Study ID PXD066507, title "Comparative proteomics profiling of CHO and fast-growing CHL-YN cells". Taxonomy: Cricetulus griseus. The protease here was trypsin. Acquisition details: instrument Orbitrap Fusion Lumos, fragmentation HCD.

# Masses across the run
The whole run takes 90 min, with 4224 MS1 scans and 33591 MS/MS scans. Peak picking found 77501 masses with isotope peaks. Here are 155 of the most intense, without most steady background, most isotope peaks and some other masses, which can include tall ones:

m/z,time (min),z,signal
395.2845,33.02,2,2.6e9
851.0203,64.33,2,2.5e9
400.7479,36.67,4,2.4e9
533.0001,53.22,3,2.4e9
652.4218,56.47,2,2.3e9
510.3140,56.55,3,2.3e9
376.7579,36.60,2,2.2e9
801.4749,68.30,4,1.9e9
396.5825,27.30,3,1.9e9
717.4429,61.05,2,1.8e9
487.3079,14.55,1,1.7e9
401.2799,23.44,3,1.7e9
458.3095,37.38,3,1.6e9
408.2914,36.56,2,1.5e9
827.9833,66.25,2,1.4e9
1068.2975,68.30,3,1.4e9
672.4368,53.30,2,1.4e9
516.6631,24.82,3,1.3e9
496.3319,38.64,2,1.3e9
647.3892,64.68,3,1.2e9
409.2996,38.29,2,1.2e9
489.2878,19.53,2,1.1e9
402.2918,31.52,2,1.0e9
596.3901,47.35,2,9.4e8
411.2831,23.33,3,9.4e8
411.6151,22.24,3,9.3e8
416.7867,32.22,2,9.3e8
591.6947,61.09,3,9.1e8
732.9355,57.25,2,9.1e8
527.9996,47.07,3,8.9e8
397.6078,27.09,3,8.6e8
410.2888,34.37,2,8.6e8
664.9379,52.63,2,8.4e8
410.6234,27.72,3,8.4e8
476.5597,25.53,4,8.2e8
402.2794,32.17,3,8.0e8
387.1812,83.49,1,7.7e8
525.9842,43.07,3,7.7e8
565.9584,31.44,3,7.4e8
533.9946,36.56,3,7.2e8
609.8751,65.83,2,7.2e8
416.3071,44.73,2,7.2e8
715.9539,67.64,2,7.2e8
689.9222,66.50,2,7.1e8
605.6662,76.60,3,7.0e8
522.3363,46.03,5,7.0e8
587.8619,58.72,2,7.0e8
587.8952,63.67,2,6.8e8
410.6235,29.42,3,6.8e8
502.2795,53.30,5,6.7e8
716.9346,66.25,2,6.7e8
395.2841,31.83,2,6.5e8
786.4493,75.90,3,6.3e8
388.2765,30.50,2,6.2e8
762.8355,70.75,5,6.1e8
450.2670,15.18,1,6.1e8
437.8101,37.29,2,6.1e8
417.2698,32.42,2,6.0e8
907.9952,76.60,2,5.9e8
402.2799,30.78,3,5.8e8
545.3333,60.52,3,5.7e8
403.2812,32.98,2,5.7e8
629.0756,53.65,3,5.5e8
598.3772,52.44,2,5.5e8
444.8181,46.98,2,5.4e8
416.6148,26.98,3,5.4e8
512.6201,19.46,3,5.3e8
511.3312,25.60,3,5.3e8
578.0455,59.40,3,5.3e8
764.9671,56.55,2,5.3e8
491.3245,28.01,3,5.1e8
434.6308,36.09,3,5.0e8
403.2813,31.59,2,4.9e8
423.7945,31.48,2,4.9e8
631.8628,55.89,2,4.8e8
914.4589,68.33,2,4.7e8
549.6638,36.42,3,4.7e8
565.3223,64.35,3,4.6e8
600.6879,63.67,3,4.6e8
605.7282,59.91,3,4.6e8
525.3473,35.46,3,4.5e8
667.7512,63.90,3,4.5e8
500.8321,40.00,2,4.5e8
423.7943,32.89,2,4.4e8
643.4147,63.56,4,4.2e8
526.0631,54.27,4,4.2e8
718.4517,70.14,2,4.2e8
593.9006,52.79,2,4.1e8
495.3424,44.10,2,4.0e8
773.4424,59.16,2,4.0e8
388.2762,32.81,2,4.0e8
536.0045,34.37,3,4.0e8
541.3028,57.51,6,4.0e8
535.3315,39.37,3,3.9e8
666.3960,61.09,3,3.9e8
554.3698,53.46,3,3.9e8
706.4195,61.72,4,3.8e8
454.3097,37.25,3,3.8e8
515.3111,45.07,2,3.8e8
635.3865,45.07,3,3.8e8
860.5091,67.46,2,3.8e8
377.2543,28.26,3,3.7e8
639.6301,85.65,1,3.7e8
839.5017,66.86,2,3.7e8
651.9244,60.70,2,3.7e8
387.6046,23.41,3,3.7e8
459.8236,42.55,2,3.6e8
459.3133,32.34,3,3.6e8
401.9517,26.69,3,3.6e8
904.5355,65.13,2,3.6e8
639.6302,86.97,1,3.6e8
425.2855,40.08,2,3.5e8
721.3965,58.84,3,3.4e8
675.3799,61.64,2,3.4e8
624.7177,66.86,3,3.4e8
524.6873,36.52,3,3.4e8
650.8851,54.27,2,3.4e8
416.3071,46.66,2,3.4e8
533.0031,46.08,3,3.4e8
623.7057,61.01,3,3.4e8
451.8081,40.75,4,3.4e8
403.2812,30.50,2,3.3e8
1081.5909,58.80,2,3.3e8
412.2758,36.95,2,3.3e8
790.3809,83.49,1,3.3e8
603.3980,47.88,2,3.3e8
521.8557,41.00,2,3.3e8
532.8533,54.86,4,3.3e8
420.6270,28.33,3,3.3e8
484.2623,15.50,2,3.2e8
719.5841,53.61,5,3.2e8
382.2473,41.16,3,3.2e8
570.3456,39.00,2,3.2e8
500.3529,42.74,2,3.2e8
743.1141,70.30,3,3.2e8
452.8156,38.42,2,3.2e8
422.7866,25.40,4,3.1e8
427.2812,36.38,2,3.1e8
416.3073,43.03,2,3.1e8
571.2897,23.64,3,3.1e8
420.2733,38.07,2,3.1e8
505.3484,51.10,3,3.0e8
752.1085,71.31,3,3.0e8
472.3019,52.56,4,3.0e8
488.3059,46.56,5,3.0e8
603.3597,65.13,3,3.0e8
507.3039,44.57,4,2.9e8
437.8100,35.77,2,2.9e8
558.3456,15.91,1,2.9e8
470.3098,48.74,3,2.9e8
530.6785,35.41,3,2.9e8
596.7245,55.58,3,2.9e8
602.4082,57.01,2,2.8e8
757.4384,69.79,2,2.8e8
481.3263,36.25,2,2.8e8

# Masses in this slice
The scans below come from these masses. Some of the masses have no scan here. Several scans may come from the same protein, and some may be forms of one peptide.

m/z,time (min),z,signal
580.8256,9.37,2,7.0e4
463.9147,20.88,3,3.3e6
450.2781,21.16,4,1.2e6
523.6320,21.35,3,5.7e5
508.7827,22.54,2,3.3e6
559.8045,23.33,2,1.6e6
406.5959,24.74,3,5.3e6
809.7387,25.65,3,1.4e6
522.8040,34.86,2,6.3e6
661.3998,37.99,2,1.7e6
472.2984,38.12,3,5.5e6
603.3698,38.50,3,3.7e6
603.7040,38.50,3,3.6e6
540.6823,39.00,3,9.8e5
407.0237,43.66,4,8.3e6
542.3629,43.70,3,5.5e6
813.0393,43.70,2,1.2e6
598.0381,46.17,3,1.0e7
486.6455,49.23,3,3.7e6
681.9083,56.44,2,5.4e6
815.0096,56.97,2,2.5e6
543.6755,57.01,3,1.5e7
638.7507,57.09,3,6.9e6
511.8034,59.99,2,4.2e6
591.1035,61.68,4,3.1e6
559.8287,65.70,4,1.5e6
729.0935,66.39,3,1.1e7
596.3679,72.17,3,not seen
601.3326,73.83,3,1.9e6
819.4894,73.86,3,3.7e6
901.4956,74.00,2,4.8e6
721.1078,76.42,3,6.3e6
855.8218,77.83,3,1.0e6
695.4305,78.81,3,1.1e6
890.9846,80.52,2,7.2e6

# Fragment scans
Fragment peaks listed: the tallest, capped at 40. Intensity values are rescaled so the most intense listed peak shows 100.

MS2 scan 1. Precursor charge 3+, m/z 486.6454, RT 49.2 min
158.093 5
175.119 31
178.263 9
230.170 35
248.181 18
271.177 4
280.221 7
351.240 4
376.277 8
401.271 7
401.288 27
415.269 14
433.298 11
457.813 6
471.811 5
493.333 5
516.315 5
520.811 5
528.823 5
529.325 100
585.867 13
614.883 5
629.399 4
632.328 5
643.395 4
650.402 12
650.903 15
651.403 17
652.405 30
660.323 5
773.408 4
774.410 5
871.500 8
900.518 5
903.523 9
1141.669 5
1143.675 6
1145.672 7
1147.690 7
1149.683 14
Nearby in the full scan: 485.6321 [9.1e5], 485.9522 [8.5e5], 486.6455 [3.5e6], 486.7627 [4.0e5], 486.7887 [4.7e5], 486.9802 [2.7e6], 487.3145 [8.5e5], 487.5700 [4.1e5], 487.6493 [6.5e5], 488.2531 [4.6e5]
Marked peaks: y1 = 175.119; y3 = 401.288; y4 = 516.315; y5 = 629.399; y7 = 871.500; b2(2+) = 351.240; b3(2+) = 415.269; b4(2+) = 471.811; b5(2+) = 529.325; b6(2+) = 585.867; y1-NH3 = 158.093; y2-NH3 = 271.177; b5-NH3(2+) = 520.811; intact tag = 230.170
First choice: (+229.16)-K(+229.16)NQLDLLR
Estimated confidence: 99%

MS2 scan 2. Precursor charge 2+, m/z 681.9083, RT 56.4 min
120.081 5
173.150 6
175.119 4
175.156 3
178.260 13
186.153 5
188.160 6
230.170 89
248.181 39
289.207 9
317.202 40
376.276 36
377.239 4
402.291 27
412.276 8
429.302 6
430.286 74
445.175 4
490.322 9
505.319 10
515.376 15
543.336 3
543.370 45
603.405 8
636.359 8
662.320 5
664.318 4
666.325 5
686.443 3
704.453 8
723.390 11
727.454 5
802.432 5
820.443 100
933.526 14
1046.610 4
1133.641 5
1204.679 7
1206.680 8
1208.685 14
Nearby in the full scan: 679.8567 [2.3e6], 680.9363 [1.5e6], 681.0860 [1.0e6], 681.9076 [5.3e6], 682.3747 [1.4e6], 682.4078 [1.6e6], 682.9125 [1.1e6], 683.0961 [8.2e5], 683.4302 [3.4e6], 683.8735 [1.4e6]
Marked peaks: y1 = 376.276; y2 = 505.319; y3 = 636.359; y4 = 723.390; y5 = 820.443; y6 = 933.526; y7 = 1046.610; b1 = 317.202; b2 = 430.286; b3 = 543.370; b5 = 727.454; y5-H2O = 802.432; b2-H2O = 412.276; a1 = 289.207; a2 = 402.291; a3 = 515.376; int(PSME) = 445.175; intact tag = 230.170
First choice: (+229.16)-SIIPSMEK(+229.16)
Estimated confidence: 99%

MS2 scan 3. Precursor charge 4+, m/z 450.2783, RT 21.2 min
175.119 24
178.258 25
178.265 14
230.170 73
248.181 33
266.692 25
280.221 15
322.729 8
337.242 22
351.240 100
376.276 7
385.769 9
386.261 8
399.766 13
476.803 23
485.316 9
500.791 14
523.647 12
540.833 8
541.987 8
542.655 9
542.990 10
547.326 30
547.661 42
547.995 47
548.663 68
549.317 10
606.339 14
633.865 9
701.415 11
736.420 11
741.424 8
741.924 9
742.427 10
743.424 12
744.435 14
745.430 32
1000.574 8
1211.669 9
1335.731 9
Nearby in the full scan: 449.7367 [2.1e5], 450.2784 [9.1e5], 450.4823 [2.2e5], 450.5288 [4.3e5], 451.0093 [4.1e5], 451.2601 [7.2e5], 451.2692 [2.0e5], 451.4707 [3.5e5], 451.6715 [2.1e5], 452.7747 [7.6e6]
Marked peaks: y1 = 175.119; y2(2+) = 266.692; y7 = 1000.574; y7(2+) = 500.791; y8(2+) = 549.317; y10 = 1211.669; y10(2+) = 606.339; b2(2+) = 322.729; b3(2+) = 351.240; b4(2+) = 399.766; b6(2+) = 476.803; b7(2+) = 540.833; b9(2+) = 633.865; y4-NH3 = 701.415; intact tag = 230.170
First choice: (+229.16)-K(+229.16)GGPPGQGEK(+229.16)R
Estimated confidence: 99%

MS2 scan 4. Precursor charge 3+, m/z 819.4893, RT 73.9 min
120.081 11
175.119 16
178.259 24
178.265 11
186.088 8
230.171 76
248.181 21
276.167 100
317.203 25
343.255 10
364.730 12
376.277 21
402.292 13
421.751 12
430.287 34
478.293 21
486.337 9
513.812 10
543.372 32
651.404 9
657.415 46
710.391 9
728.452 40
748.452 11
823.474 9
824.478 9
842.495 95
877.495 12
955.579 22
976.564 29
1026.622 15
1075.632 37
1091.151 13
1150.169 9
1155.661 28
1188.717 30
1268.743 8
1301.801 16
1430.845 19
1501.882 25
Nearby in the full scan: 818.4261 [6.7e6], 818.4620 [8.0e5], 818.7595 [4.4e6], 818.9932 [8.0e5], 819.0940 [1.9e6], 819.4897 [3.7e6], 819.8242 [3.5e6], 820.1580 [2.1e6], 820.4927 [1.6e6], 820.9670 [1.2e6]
Marked peaks: y1 = 175.119; y2 = 276.167; y4 = 748.452; y5 = 877.495; y6 = 976.564; y7 = 1075.632; y8 = 1188.717; y9 = 1301.801; y9(2+) = 651.404; y10 = 1430.845; y11 = 1501.882; b1 = 317.203; b2 = 430.287; b3 = 543.372; b4 = 657.415; b5 = 728.452; b6 = 842.495; b7 = 955.579; b8 = 1026.622; b9 = 1155.661; b10 = 1268.743; b16(2+) = 1091.151; b6-H2O = 824.478; a2 = 402.292; int(NA) = 186.088; intact tag = 230.171
First choice: (+229.16)-SILNANIAELLVVEK(+229.16)DTR
Estimated confidence: 99%

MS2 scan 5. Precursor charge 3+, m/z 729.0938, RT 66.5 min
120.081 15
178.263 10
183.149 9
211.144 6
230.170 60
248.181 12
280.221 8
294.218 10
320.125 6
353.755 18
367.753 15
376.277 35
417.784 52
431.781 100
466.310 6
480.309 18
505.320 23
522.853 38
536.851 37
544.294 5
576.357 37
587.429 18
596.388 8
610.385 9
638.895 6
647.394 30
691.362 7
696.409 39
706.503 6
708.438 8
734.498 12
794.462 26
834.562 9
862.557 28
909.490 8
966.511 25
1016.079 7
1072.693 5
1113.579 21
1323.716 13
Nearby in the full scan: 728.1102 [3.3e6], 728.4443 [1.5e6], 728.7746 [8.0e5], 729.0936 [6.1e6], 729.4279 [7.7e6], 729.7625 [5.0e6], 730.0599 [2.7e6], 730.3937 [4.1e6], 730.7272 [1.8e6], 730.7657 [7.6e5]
Marked peaks: y1 = 376.277; y2 = 505.320; y3 = 576.357; y4 = 647.394; y5 = 794.462; y6 = 909.490; y7 = 966.511; y8 = 1113.579; y10 = 1323.716; b1 = 587.429; b1(2+) = 294.218; b2 = 734.498; b2(2+) = 367.753; b3 = 862.557; b3(2+) = 431.781; b4(2+) = 480.309; b5 = 1072.693; b5(2+) = 536.851; b6(2+) = 610.385; b7(2+) = 638.895; b8(2+) = 696.409; a2 = 706.503; a3 = 834.562; int(PL-CO) = 183.149; int(PL) = 211.144; int(FGD) = 320.125; imm(F) = 120.081; intact tag = 230.170
First choice: (+229.16)-K(+229.16)FQPLFGDFAAEK(+229.16)
Estimated confidence: 99%

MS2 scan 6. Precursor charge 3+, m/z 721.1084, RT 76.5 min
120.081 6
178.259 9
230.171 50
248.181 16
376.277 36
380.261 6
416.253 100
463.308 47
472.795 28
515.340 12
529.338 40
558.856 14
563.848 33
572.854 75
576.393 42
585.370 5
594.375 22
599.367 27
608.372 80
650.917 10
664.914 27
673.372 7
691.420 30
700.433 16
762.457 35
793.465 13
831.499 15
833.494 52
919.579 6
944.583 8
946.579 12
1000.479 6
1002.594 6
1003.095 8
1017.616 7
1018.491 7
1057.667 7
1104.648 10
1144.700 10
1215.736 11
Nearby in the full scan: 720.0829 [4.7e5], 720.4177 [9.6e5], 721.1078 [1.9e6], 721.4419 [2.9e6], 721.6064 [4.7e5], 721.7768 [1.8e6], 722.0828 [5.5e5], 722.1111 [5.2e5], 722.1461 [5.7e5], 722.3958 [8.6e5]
Marked peaks: y1 = 376.277; y2 = 463.308; y3 = 576.393; y4 = 691.420; y5 = 762.457; y6 = 833.494; y7 = 946.579; y8 = 1017.616; y9 = 1104.648; b3 = 831.499; b3(2+) = 416.253; b4 = 944.583; b4(2+) = 472.795; b5 = 1057.667; b5(2+) = 529.338; b6 = 1144.700; b6(2+) = 572.854; b7 = 1215.736; b7(2+) = 608.372; b8(2+) = 664.914; b9(2+) = 700.433; b11(2+) = 793.465; b6-H2O(2+) = 563.848; b7-H2O(2+) = 599.367; intact tag = 230.171
First choice: (+229.16)-EK(+229.16)DILSAIAADLSK(+229.16)
Estimated confidence: 99%

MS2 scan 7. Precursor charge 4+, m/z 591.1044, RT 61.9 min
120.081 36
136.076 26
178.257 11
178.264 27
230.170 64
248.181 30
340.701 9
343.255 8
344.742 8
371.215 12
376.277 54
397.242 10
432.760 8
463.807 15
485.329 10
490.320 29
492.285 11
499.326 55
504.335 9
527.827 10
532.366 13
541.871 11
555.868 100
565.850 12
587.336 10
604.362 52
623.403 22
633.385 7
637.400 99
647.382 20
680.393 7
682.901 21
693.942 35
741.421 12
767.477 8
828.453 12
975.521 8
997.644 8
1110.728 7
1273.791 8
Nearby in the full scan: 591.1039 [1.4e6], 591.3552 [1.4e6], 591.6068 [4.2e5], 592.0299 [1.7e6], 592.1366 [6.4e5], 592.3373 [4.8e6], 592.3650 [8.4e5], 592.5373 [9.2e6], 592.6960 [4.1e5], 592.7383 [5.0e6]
Marked peaks: y1 = 376.277; y2 = 490.320; y3 = 604.362; y4 = 741.421; y4(2+) = 371.215; y5 = 828.453; y6 = 975.521; b4(2+) = 463.807; b5 = 997.644; b5(2+) = 499.326; b6 = 1110.728; b6(2+) = 555.868; b7 = 1273.791; b7(2+) = 637.400; b8(2+) = 693.942; b9(2+) = 767.477; y3-NH3 = 587.336; imm(F) = 120.081; imm(Y) = 136.076; intact tag = 230.170
First choice: (+229.16)-EK(+229.16)PLALYIFSHNNK(+229.16)
Estimated confidence: 99%

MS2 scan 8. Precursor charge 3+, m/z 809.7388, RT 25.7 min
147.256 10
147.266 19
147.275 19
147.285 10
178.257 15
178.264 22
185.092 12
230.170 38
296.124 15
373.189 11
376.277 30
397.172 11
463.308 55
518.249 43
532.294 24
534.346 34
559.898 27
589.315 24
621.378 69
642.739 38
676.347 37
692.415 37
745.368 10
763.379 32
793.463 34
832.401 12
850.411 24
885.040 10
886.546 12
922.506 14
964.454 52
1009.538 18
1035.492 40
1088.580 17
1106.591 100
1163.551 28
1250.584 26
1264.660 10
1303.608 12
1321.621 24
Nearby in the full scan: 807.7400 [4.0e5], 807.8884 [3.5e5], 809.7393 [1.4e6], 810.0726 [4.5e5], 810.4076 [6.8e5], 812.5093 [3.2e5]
Marked peaks: y1 = 376.277; y2 = 463.308; y3 = 534.346; y4 = 621.378; y5 = 692.415; y6 = 793.463; y7 = 922.506; y8 = 1009.538; y9 = 1106.591; y11 = 1264.660; b3 = 532.294; b4 = 589.315; b5 = 676.347; b6 = 763.379; b7 = 850.411; b8 = 964.454; b9 = 1035.492; b10 = 1163.551; b11 = 1250.584; b12 = 1321.621; y9-H2O = 1088.580; b6-H2O = 745.368; b7-H2O = 832.401; b12-H2O = 1303.608; int(PS) = 185.092; intact tag = 230.170
First choice: (+229.16)-SSQGSSSNAQSAPSETASASK(+229.16)
Estimated confidence: 99%

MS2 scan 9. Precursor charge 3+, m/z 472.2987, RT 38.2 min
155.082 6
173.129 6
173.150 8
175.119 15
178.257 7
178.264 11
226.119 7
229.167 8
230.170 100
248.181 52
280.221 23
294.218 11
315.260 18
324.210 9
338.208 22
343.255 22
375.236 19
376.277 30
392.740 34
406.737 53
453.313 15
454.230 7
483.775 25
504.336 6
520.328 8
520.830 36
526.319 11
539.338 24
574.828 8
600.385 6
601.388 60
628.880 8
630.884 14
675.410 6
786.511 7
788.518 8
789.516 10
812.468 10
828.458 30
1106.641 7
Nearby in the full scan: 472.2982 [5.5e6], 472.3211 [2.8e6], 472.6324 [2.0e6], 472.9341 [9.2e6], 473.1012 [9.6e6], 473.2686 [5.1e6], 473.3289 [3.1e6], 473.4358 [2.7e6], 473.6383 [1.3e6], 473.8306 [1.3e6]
Marked peaks: y1 = 175.119; y3 = 375.236; y7 = 828.458; b1(2+) = 294.218; b5(2+) = 520.830; intact tag = 230.170
First choice: (+229.16)-K(+229.16)PQLDVTR
Estimated confidence: 90%

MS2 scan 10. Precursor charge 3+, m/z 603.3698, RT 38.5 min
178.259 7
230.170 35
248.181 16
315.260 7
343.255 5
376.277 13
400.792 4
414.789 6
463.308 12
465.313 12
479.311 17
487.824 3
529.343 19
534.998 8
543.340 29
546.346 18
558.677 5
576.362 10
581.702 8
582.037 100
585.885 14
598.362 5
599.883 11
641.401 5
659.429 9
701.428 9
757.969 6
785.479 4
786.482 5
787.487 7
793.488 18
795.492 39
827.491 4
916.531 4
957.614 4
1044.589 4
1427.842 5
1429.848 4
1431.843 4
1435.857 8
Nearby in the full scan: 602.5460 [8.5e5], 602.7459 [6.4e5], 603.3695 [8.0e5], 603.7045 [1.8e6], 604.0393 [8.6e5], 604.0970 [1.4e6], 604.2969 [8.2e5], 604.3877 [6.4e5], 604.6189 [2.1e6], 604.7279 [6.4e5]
Marked peaks: y1 = 376.277; y2 = 463.308; b1 = 343.255; b3(2+) = 414.789; b4 = 957.614; b4(2+) = 479.311; b5(2+) = 543.340; b6(2+) = 599.883; y3-CH4SO = 546.346; y4-CH4SO = 659.429; y5-CH4SO = 787.487; y6-CH4SO = 916.531; y7-CH4SO = 1044.589; a1 = 315.260; prec-CH4SO(3+) = 582.037; intact tag = 230.170
First choice: (+229.16)-IK(+229.16)QEQLM(+15.99)SK(+229.16)
Estimated confidence: 99%

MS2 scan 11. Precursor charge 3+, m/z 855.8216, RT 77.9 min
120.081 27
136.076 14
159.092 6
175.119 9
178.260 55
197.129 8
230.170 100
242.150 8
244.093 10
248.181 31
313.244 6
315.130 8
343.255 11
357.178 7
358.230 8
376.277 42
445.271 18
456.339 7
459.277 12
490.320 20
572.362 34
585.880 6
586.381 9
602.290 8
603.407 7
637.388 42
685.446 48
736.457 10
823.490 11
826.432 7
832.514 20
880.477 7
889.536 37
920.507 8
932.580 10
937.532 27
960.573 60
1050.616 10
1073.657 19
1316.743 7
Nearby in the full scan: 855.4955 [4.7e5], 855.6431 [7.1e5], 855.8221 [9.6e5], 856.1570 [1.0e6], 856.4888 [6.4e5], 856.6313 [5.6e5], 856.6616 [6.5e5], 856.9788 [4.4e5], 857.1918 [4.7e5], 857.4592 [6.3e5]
Marked peaks: y1 = 376.277; y2 = 490.320; y3 = 637.388; y4 = 736.457; y5 = 823.490; y6 = 937.532; y7 = 1050.616; b1 = 358.230; b2 = 459.277; b3 = 572.362; b4 = 685.446; b5 = 832.514; b6 = 889.536; b7 = 960.573; b8 = 1073.657; b10 = 1316.743; y6-NH3 = 920.507; a7 = 932.580; int(LQ) = 242.150; int(QD) = 244.093; int(QDA) = 315.130; int(LQD) = 357.178; imm(F) = 120.081; intact tag = 230.170
First choice: (+229.16)-QTLLFGALQDAQINSVFNK(+229.16)
Estimated confidence: 99%

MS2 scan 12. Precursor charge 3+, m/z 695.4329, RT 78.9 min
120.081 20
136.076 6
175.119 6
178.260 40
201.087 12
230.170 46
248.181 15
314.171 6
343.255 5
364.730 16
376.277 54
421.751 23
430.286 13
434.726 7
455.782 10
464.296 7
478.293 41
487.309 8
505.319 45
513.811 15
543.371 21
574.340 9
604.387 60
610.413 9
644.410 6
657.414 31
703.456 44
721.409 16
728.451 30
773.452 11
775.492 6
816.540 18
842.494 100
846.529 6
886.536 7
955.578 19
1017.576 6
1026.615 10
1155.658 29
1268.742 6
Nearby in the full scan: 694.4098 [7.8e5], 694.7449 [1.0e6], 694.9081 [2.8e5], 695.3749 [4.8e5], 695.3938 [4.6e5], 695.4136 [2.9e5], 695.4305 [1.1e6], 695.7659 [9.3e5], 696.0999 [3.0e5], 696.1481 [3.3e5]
Compared with scan 4, the neutral mass is about 372.17 Da lighter. Shared peaks include scan 4's b3, b4, b5, b6, b7, b8, b9 and b10. Shifted by that mass: scan 4's y4 to 376.277 (y1 here), y5 to 505.319 (y2 here), y6 to 604.387 (y3 here), y7 to 703.456 (y4 here), y8 to 816.540 (y5 here).
Marked peaks: y1 = 376.277; y2 = 505.319; y3 = 604.387; y4 = 703.456; y5 = 816.540; b2 = 430.286; b3 = 543.371; b4 = 657.414; b5 = 728.451; b6 = 842.494; b7 = 955.578; b8 = 1026.615; b9 = 1155.658; b10 = 1268.742; y2-H2O = 487.309; int(AE) = 201.087; int(IAE) = 314.171; intact tag = 230.170
First choice: (+229.16)-SILNANIAELLVVEK(+229.16)
Estimated confidence: 99%

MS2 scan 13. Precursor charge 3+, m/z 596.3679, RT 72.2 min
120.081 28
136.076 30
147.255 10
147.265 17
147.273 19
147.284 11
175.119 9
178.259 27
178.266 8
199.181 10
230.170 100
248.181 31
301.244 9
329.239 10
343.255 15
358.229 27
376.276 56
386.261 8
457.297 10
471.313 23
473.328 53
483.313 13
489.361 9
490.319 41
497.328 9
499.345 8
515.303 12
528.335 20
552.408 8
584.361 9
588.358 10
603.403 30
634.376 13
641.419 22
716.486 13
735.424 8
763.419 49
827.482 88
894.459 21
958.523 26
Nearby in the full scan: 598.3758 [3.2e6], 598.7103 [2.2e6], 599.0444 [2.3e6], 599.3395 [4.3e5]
Marked peaks: y1 = 376.276; y2 = 490.319; y3 = 603.403; y4 = 716.486; b1 = 358.229; b2 = 457.297; b3 = 528.335; b4 = 641.419; b6 = 827.482; b7 = 958.523; intact tag = 230.170
First choice: (+229.16)-QVALADMILINK(+229.16)
Estimated confidence: 99%

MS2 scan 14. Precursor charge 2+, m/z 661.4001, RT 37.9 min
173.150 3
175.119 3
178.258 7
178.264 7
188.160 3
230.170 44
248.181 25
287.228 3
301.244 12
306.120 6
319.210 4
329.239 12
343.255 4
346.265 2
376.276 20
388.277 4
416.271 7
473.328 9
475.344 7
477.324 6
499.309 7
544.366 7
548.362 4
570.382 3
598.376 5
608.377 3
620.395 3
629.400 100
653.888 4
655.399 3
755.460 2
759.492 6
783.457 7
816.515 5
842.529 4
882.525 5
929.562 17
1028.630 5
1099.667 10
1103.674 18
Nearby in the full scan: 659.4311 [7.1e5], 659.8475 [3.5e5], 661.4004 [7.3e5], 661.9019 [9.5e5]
Marked peaks: y1 = 376.276; y2 = 475.344; y5 = 759.492; b1 = 329.239; b2 = 416.271; y6-CH4SO = 842.529; y7-CH4SO = 929.562; b3-CH4SO = 499.309; b4-CH4SO = 598.376; b5-CH4SO = 655.399; b6-CH4SO = 783.457; b7-CH4SO = 882.525; a1 = 301.244; a2 = 388.277; prec-CH4SO(2+) = 629.400; intact tag = 230.170
First choice: (+229.16)-VSM(+15.99)VGQVK(+229.16)
Estimated confidence: 99%

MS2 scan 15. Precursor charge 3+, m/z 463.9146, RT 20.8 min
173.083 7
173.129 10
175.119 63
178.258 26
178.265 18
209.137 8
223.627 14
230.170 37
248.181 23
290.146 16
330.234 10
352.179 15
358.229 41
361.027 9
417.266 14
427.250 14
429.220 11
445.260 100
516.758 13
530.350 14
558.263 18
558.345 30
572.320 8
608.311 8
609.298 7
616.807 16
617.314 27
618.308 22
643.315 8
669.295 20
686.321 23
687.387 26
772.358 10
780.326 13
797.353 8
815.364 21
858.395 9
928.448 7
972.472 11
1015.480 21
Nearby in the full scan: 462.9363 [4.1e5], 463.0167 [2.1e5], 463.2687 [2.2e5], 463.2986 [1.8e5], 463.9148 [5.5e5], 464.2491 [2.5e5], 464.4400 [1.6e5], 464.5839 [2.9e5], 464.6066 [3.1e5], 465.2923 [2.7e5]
Marked peaks: y1 = 175.119; y2 = 290.146; y3(2+) = 223.627; y5(2+) = 352.179; y8(2+) = 516.758; b1 = 358.229; b2 = 445.260; b3 = 558.345; b4 = 687.387; b8(2+) = 608.311; y3-NH3 = 429.220; y4-NH3 = 558.263; y5-NH3 = 686.321; y6-NH3 = 815.364; y7-NH3 = 928.448; y8-NH3 = 1015.480; b2-H2O = 427.250; a1 = 330.234; a2 = 417.266; a3 = 530.350; intact tag = 230.170
First choice: (+229.16)-QSLEQERDR
Estimated confidence: 99%

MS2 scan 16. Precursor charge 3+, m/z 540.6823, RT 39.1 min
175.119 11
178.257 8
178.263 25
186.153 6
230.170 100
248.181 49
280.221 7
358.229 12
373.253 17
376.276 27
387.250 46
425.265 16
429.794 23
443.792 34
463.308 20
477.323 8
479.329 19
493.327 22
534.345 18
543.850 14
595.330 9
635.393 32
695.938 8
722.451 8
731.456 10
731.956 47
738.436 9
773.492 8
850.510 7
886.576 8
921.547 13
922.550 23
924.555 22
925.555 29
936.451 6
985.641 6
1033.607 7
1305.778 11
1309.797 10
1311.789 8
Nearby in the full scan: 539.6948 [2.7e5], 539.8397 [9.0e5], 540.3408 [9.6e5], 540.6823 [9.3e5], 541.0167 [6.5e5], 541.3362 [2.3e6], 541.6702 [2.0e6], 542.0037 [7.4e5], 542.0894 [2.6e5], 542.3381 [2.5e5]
Marked peaks: y1 = 376.276; y2 = 463.308; y3 = 534.345; y4 = 635.393; y8 = 1033.607; b3 = 773.492; b3(2+) = 387.250; b4 = 886.576; b4(2+) = 443.792; b5 = 985.641; b5(2+) = 493.327; b6(2+) = 543.850; intact tag = 230.170
First choice: (+229.16)-K(+229.16)GELVTASK(+229.16)
Estimated confidence: 99%

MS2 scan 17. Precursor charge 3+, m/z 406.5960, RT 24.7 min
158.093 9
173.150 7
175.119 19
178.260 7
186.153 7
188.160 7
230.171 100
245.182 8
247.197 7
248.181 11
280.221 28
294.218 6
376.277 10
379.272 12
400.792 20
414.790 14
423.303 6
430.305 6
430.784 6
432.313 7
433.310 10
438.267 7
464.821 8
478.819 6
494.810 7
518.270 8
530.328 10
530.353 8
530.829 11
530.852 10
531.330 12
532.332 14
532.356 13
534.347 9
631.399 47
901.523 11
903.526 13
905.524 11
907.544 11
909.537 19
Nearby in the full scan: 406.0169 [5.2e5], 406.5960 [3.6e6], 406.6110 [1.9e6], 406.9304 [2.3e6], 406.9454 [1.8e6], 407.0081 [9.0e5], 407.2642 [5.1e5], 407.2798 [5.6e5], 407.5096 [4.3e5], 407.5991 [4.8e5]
Marked peaks: y1 = 175.119; y5 = 518.270; y6(2+) = 438.267; b3(2+) = 379.272; b4(2+) = 414.790; b5(2+) = 478.819; y1-NH3 = 158.093; intact tag = 230.171
First choice: (+229.16)-LK(+229.16)GAQSR
Estimated confidence: 90%

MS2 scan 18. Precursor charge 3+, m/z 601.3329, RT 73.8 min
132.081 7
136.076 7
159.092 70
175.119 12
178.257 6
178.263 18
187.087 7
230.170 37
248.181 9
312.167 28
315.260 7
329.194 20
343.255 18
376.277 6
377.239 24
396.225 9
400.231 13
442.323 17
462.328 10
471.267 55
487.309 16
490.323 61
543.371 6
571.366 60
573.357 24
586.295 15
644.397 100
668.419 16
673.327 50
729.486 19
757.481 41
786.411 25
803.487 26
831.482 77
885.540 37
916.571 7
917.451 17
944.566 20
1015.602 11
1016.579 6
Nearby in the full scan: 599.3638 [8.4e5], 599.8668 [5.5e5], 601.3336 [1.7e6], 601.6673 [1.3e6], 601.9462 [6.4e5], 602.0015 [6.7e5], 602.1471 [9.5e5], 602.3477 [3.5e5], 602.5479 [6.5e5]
Marked peaks: y1 = 175.119; y3 = 329.194; y4 = 400.231; y5 = 471.267; y6 = 586.295; y7 = 673.327; y8 = 786.411; y9 = 917.451; b1 = 377.239; b2 = 490.323; b4 = 644.397; b5 = 757.481; b6 = 885.540; b7 = 1016.579; y3-NH3 = 312.167; a2 = 462.328; a5 = 729.486; int(PGLQ) = 396.225; intact tag = 230.170
First choice: (+229.16)-FIPGLQMLSDAAPGR
Estimated confidence: 99%

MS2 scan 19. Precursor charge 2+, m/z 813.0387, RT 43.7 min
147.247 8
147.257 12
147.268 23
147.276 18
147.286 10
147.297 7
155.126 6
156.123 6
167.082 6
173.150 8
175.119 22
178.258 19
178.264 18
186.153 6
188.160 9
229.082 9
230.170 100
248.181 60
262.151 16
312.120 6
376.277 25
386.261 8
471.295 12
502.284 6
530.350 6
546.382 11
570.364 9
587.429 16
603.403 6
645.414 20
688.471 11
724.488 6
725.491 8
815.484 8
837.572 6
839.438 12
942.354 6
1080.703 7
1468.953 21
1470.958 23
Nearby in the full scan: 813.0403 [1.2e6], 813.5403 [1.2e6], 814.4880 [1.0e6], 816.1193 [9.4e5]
Marked peaks: y1 = 376.277; y3 = 546.382; b1 = 587.429; b2 = 724.488; b3 = 837.572; intact tag = 230.170
First choice: (+229.16)-K(+229.16)HIIEGLK(+229.16)
Estimated confidence: 90%

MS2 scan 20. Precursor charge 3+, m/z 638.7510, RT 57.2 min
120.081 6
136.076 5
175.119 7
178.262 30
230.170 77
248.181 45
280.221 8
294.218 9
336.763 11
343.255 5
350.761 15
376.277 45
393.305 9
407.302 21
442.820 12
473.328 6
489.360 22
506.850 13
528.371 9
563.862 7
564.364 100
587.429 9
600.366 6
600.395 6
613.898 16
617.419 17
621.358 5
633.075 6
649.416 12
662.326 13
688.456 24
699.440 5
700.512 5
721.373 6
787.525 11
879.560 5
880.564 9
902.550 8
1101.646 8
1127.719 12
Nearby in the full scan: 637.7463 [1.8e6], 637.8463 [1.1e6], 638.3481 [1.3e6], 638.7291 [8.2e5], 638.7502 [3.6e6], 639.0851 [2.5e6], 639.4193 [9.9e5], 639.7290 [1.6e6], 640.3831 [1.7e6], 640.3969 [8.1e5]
Marked peaks: y1 = 376.277; y2 = 489.360; y3 = 617.419; y4 = 688.456; y5 = 787.525; y6 = 902.550; y8 = 1101.646; b1 = 587.429; b1(2+) = 294.218; b2 = 700.512; b2(2+) = 350.761; b3(2+) = 407.302; b4(2+) = 442.820; b5(2+) = 506.850; b6 = 1127.719; b6(2+) = 564.364; b7(2+) = 613.898; b8(2+) = 649.416; y3-NH3 = 600.395; prec-NH3(3+) = 633.075; intact tag = 230.170
First choice: (+229.16)-K(+229.16)ILAQDVAQLK(+229.16)
Estimated confidence: 99%

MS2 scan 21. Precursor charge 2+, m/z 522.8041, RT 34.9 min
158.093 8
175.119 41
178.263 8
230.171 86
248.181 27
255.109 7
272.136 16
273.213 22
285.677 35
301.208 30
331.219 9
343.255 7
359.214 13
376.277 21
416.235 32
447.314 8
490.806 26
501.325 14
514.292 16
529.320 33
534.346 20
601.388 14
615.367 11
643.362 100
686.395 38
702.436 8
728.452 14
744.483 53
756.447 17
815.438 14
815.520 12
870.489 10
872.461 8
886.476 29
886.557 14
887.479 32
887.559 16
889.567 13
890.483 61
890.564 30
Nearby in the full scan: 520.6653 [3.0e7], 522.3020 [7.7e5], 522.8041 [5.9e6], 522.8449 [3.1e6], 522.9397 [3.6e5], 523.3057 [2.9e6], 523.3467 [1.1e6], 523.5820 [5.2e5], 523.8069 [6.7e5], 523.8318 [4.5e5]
Marked peaks: y1 = 175.119; y6 = 686.395; b1 = 359.214; b2 = 416.235; b3 = 529.320; b4 = 643.362; b5 = 756.447; b6 = 870.489; y1-NH3 = 158.093; y2-NH3 = 272.136; a1 = 331.219; a3 = 501.325; a4 = 615.367; a5 = 728.452; prec-NH3(2+) = 514.292; intact tag = 230.171
First choice: (+229.16)-EGININR
Estimated confidence: 99%

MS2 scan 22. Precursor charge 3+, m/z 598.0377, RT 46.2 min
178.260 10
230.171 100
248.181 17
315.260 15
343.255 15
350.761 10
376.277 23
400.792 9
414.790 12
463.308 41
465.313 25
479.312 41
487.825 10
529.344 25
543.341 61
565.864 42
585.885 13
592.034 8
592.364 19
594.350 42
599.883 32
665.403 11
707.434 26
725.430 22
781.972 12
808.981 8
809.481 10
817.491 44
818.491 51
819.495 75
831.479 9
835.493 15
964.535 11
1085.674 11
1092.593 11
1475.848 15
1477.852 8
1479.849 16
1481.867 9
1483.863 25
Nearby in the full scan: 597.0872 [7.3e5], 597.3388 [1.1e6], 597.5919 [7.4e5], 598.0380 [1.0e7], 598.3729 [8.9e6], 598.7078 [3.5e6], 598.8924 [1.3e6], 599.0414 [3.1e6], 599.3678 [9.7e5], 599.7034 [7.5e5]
Compared with scan 10, this peptide measures about 16.00 Da lighter. Shared peaks include that scan's b1, b3(2+), b4(2+), b5(2+), b6(2+), y1 and y2.
Marked peaks: y1 = 376.277; y2 = 463.308; y3 = 594.350; y4 = 707.434; y5 = 835.493; y6 = 964.535; y7 = 1092.593; y8(2+) = 725.430; b1 = 343.255; b2(2+) = 350.761; b3(2+) = 414.790; b4(2+) = 479.312; b5 = 1085.674; b5(2+) = 543.341; b6(2+) = 599.883; b7(2+) = 665.403; a1 = 315.260; prec-H2O(3+) = 592.034; prec-NH3(3+) = 592.364; intact tag = 230.171
First choice: (+229.16)-IK(+229.16)QEQLMSK(+229.16)
Estimated confidence: 99%

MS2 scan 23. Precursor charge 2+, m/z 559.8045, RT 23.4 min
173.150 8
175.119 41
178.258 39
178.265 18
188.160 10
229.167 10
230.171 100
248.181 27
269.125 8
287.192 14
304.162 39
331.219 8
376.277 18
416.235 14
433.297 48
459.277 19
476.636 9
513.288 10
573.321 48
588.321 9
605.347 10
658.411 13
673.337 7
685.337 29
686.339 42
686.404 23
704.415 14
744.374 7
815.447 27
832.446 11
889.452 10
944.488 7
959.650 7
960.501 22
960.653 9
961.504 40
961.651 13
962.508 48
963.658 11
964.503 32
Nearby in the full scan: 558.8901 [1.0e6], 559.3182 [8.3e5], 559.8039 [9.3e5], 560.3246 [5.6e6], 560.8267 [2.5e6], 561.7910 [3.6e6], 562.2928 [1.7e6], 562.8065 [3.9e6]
Marked peaks: y1 = 175.119; y2 = 304.162; b1 = 331.219; b2 = 459.277; b3 = 573.321; b4 = 686.404; b5 = 815.447; b6 = 944.488; a4 = 658.411; intact tag = 230.171
First choice: (+229.16)-TQNIEER
Estimated confidence: 99%

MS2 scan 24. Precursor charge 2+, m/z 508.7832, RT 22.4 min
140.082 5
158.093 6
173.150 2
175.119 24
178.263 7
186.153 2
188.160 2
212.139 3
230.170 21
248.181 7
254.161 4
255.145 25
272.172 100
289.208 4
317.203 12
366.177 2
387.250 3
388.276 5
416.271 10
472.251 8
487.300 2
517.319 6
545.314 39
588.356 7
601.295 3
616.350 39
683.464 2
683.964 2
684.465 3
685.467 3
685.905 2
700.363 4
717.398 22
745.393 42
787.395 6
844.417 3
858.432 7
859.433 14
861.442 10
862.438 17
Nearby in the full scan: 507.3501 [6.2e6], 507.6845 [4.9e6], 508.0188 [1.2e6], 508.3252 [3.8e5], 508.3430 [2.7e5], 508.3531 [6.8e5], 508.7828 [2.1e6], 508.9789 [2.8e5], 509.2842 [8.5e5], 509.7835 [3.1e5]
Marked peaks: y1 = 175.119; y2 = 272.172; y4 = 472.251; y5 = 601.295; y6 = 700.363; b1 = 317.203; b2 = 416.271; b3 = 545.314; b4 = 616.350; b5 = 745.393; y1-NH3 = 158.093; y2-H2O = 254.161; y2-NH3 = 255.145; a1 = 289.208; a2 = 388.276; a3 = 517.319; a4 = 588.356; a5 = 717.398; intact tag = 230.170
First choice: (+229.16)-SVEAEPR
Estimated confidence: 99%

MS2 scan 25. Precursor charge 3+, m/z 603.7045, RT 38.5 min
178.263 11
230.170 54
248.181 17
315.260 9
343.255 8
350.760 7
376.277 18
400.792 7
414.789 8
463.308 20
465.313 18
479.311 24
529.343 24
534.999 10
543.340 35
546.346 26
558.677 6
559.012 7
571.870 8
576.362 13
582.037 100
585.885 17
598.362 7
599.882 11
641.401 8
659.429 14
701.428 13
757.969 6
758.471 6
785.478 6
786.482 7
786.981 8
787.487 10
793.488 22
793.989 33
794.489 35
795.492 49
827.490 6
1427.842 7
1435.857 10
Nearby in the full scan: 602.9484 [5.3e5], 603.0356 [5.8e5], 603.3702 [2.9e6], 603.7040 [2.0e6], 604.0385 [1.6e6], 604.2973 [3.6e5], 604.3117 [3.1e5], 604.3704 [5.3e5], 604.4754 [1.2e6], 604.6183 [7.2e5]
Marked peaks: y1 = 376.277; y2 = 463.308; b1 = 343.255; b2(2+) = 350.760; b3(2+) = 414.789; b4(2+) = 479.311; b5(2+) = 543.340; b6(2+) = 599.882; y3-CH4SO = 546.346; y4-CH4SO = 659.429; y5-CH4SO = 787.487; a1 = 315.260; prec-CH4SO(3+) = 582.037; intact tag = 230.170
First choice: (+229.16)-IK(+229.16)QEQLM(+15.99)SK(+229.16) isolated at M+1
Estimated confidence: 99%

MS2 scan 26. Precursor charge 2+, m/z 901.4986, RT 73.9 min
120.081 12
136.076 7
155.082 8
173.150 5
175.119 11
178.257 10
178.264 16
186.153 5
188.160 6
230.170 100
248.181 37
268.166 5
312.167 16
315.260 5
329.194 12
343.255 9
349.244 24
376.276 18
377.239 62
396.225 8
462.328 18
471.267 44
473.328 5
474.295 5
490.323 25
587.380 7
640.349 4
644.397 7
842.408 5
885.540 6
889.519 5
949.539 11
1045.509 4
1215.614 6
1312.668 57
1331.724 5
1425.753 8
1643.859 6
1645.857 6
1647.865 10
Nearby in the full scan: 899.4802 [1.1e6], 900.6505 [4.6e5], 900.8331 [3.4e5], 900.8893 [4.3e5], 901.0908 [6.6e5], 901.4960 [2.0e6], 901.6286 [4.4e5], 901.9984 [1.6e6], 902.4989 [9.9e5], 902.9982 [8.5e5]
Same neutral mass as scan 18, in a different charge state and at about the same time. The peaks in common include that scan's b1, b2, b4, b6, y1, y3 and y5.
Marked peaks: y1 = 175.119; y3 = 329.194; y5 = 471.267; y10 = 1045.509; y12 = 1215.614; y13 = 1312.668; y14 = 1425.753; b1 = 377.239; b2 = 490.323; b3 = 587.380; b4 = 644.397; b6 = 885.540; b10 = 1331.724; y3-NH3 = 312.167; a1 = 349.244; a2 = 462.328; int(PG) = 155.082; int(IPG) = 268.166; int(PGLQ) = 396.225; int(PGLQML) = 640.349; imm(F) = 120.081; intact tag = 230.170
First choice: (+229.16)-FIPGLQMLSDAAPGR
Estimated confidence: 99%

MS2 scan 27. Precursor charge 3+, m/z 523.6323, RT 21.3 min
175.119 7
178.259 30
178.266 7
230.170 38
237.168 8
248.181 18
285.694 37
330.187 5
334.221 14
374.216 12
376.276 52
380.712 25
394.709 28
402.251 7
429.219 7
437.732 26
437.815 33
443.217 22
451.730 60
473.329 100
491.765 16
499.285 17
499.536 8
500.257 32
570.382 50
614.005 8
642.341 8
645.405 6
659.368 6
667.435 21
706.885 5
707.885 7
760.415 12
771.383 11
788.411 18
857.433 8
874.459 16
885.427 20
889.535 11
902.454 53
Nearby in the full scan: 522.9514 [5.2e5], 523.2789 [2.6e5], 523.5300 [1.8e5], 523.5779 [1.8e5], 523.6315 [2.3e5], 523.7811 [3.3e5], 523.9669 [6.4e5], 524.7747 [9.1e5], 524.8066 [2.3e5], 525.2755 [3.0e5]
Marked peaks: y1 = 376.276; y2 = 473.329; y2(2+) = 237.168; y3 = 570.382; y3(2+) = 285.694; y4 = 667.435; y4(2+) = 334.221; b4 = 659.368; b4(2+) = 330.187; b5 = 788.411; b5(2+) = 394.709; b6 = 902.454; b6(2+) = 451.730; b7(2+) = 500.257; b4-NH3 = 642.341; b5-NH3 = 771.383; b6-NH3 = 885.427; b6-NH3(2+) = 443.217; a5 = 760.415; a6 = 874.459; intact tag = 230.170
First choice: (+229.16)-RESGENPPPK(+229.16)
Estimated confidence: 99%

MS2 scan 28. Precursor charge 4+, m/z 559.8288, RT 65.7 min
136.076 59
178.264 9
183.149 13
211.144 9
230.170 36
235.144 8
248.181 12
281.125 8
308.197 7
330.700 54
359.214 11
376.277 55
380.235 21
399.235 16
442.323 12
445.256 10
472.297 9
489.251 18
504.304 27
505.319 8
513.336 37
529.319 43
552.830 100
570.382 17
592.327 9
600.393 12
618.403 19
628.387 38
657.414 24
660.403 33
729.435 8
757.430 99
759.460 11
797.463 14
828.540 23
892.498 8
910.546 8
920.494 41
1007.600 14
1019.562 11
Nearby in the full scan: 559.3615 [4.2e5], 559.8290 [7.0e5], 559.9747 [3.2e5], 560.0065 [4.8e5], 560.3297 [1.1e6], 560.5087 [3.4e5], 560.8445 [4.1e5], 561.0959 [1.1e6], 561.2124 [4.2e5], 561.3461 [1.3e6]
Marked peaks: y1 = 376.277; y2 = 513.336; y3 = 660.403; y4 = 797.463; y4(2+) = 399.235; y5 = 910.546; y6 = 1007.600; y6(2+) = 504.304; y7(2+) = 552.830; b1 = 359.214; b2 = 472.297; b3 = 529.319; b4 = 628.387; b5 = 757.430; b6 = 920.494; b7 = 1019.562; a4 = 600.393; a5 = 729.435; a6 = 892.498; int(LP-CO) = 183.149; int(LP) = 211.144; int(LPP) = 308.197; int(PPLH) = 445.256; int(PPLHF) = 592.327; imm(Y) = 136.076; intact tag = 230.170
First choice: (+229.16)-ELGVEYVLPPLHFHK(+229.16)
Estimated confidence: 99%

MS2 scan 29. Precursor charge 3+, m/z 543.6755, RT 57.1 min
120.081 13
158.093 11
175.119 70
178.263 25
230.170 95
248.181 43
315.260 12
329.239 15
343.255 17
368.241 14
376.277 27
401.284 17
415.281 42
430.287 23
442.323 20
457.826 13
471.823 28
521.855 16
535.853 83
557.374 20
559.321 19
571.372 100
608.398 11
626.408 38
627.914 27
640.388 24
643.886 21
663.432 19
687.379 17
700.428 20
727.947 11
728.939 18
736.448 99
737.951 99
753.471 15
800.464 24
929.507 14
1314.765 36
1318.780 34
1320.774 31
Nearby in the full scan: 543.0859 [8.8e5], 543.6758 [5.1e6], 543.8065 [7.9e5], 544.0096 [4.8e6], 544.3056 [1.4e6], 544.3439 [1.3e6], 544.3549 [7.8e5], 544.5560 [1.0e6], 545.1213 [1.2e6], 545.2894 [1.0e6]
Marked peaks: y1 = 175.119; y5 = 559.321; y6 = 687.379; y7 = 800.464; y8 = 929.507; y9(2+) = 643.886; b1 = 343.255; b3(2+) = 415.281; b4(2+) = 471.823; b5(2+) = 535.853; b6(2+) = 571.372; b7(2+) = 627.914; b8(2+) = 663.432; b9(2+) = 727.947; y1-NH3 = 158.093; a1 = 315.260; intact tag = 230.170
First choice: (+229.16)-LK(+229.16)ELQAIAER
Estimated confidence: 99%

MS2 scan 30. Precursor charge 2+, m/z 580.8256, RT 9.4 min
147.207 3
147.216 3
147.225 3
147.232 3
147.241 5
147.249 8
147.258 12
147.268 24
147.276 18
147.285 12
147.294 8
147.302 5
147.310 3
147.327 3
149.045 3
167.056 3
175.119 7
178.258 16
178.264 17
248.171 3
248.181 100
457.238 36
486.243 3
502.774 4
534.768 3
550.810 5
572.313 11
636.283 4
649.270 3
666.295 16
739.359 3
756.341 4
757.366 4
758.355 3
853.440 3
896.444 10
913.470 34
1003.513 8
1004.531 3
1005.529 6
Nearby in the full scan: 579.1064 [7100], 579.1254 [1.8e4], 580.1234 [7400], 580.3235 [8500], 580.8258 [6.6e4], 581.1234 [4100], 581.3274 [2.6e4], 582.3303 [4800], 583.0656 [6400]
Marked peaks: -
First choice: no reliable match

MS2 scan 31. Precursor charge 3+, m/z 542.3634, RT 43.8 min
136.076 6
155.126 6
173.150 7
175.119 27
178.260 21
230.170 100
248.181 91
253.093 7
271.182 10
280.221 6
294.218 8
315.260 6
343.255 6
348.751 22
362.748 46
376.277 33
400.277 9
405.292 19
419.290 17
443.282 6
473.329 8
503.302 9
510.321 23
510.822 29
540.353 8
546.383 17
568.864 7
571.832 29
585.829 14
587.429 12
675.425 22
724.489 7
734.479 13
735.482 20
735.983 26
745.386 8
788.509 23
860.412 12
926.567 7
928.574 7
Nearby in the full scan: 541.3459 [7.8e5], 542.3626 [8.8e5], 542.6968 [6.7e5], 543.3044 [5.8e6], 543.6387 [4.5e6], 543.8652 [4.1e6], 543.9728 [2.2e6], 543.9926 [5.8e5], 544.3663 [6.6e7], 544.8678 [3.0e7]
Same neutral mass as scan 19, in a different charge state and at about the same time. Shared peaks include that scan's b1, b2, y1 and y3.
Marked peaks: y1 = 376.277; y3 = 546.383; y4 = 675.425; y5 = 788.509; b1 = 587.429; b1(2+) = 294.218; b2 = 724.489; b2(2+) = 362.748; b3(2+) = 419.290; b5(2+) = 540.353; b6(2+) = 568.864; y7-H2O(2+) = 510.822; intact tag = 230.170
First choice: (+229.16)-K(+229.16)HIIEGLK(+229.16)
Estimated confidence: 99%

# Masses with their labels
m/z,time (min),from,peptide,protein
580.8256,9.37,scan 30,not assigned,-
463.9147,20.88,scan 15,(+229.16)-QSLEQERDR,Zmynd8
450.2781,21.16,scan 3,(+229.16)-K(+229.16)GGPPGQGEK(+229.16)R,Rrs1
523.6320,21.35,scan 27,(+229.16)-RESGENPPPK(+229.16),Kif4a
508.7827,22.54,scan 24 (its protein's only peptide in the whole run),(+229.16)-SVEAEPR,Osbpl2 (rests on one peptide)
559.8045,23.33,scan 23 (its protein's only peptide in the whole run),(+229.16)-TQNIEER,Prr11 (rests on one peptide)
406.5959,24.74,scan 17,(+229.16)-LK(+229.16)GAQSR,Ndufv1
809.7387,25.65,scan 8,(+229.16)-SSQGSSSNAQSAPSETASASK(+229.16),Zmynd8
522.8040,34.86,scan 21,(+229.16)-EGININR,Kif4a
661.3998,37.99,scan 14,(+229.16)-VSM(+15.99)VGQVK(+229.16),Protein phosphatase methylesterase 1 (A0A8C2LK96)
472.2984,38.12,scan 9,(+229.16)-K(+229.16)PQLDVTR,Rrs1
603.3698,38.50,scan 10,(+229.16)-IK(+229.16)QEQLM(+15.99)SK(+229.16),Mrps15
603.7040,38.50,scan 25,(+229.16)-IK(+229.16)QEQLM(+15.99)SK(+229.16) isolated at M+1,Mrps15
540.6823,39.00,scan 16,(+229.16)-K(+229.16)GELVTASK(+229.16),Add1
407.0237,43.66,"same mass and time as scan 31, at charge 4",(+229.16)-K(+229.16)HIIEGLK(+229.16),Kcnab2
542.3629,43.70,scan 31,(+229.16)-K(+229.16)HIIEGLK(+229.16),Kcnab2
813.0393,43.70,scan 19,(+229.16)-K(+229.16)HIIEGLK(+229.16),Kcnab2
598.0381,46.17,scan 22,(+229.16)-IK(+229.16)QEQLMSK(+229.16),Mrps15
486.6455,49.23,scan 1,(+229.16)-K(+229.16)NQLDLLR,Rrs1
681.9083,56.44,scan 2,(+229.16)-SIIPSMEK(+229.16),Mrps15
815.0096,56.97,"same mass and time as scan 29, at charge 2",(+229.16)-LK(+229.16)ELQAIAER,Kcnab2
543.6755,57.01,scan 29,(+229.16)-LK(+229.16)ELQAIAER,Kcnab2
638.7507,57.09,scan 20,(+229.16)-K(+229.16)ILAQDVAQLK(+229.16),Kif4a
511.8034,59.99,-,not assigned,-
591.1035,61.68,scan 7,(+229.16)-EK(+229.16)PLALYIFSHNNK(+229.16),Aldehyde dehydrogenase (A0A9J7GDZ1)
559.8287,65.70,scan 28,(+229.16)-ELGVEYVLPPLHFHK(+229.16),Mrps15
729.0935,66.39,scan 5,(+229.16)-K(+229.16)FQPLFGDFAAEK(+229.16),Rrs1
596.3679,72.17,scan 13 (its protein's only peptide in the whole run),(+229.16)-QVALADMILINK(+229.16),COBW domain-containing protein 1 isoform X3 (A0A8C2MPR7) (rests on one peptide)
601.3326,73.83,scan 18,(+229.16)-FIPGLQMLSDAAPGR,rRNA adenine N(6)-methyltransferase (A0A8C2MYZ0)
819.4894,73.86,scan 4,(+229.16)-SILNANIAELLVVEK(+229.16)DTR,rRNA adenine N(6)-methyltransferase (A0A8C2MYZ0)
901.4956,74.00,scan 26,(+229.16)-FIPGLQMLSDAAPGR,rRNA adenine N(6)-methyltransferase (A0A8C2MYZ0)
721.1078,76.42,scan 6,(+229.16)-EK(+229.16)DILSAIAADLSK(+229.16),Aldehyde dehydrogenase (A0A9J7GDZ1)
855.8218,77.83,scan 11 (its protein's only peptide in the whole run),(+229.16)-QTLLFGALQDAQINSVFNK(+229.16),Utp25 (rests on one peptide)
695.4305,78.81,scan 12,(+229.16)-SILNANIAELLVVEK(+229.16),rRNA adenine N(6)-methyltransferase (A0A8C2MYZ0)
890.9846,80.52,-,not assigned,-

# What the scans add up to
- Scans 1, 3, 5 and 9: 4 peptides of Ribosome biogenesis regulatory protein (Rrs1, A0A8C2LF67). These scans cover residues 253-273, 279-286 and 324-334 of its 365 residues.
- Scans 2, 10, 22, 25 and 28: 3 peptides of Small ribosomal subunit protein uS15m (Mrps15, A0A9J7GMX5). These scans cover residues 102-109, 131-139 and 209-223 of its 282 residues.
- Scans 4, 12, 18 and 26: 3 peptides of rRNA adenine N(6)-methyltransferase (A0A8C2MYZ0). These scans cover residues 72-104 of its 344 residues.
- Scans 6 and 7: 2 peptides of Aldehyde dehydrogenase (LOC100757658, A0A9J7GDZ1). These scans cover residues 38-51 and 356-369 of its 508 residues.
- Scans 8 and 15: 2 peptides of Protein kinase C-binding protein 1 isoform X1 (Zmynd8, A0A9J7GD89). These scans cover residues 1046-1054 and 1137-1157 of its 1269 residues.
- Scans 19, 29 and 31: 2 peptides of Voltage-gated potassium channel subunit beta-2 (Kcnab2, A0A9J7JEV2). These scans cover residues 185-192 and 340-349 of its 418 residues.
- Scans 20, 21 and 27: 3 peptides of Kinesin family member 4 (Kif4a, A0A8C2ME11). These scans cover residues 260-266, 776-786 and 789-798 of its 1231 residues.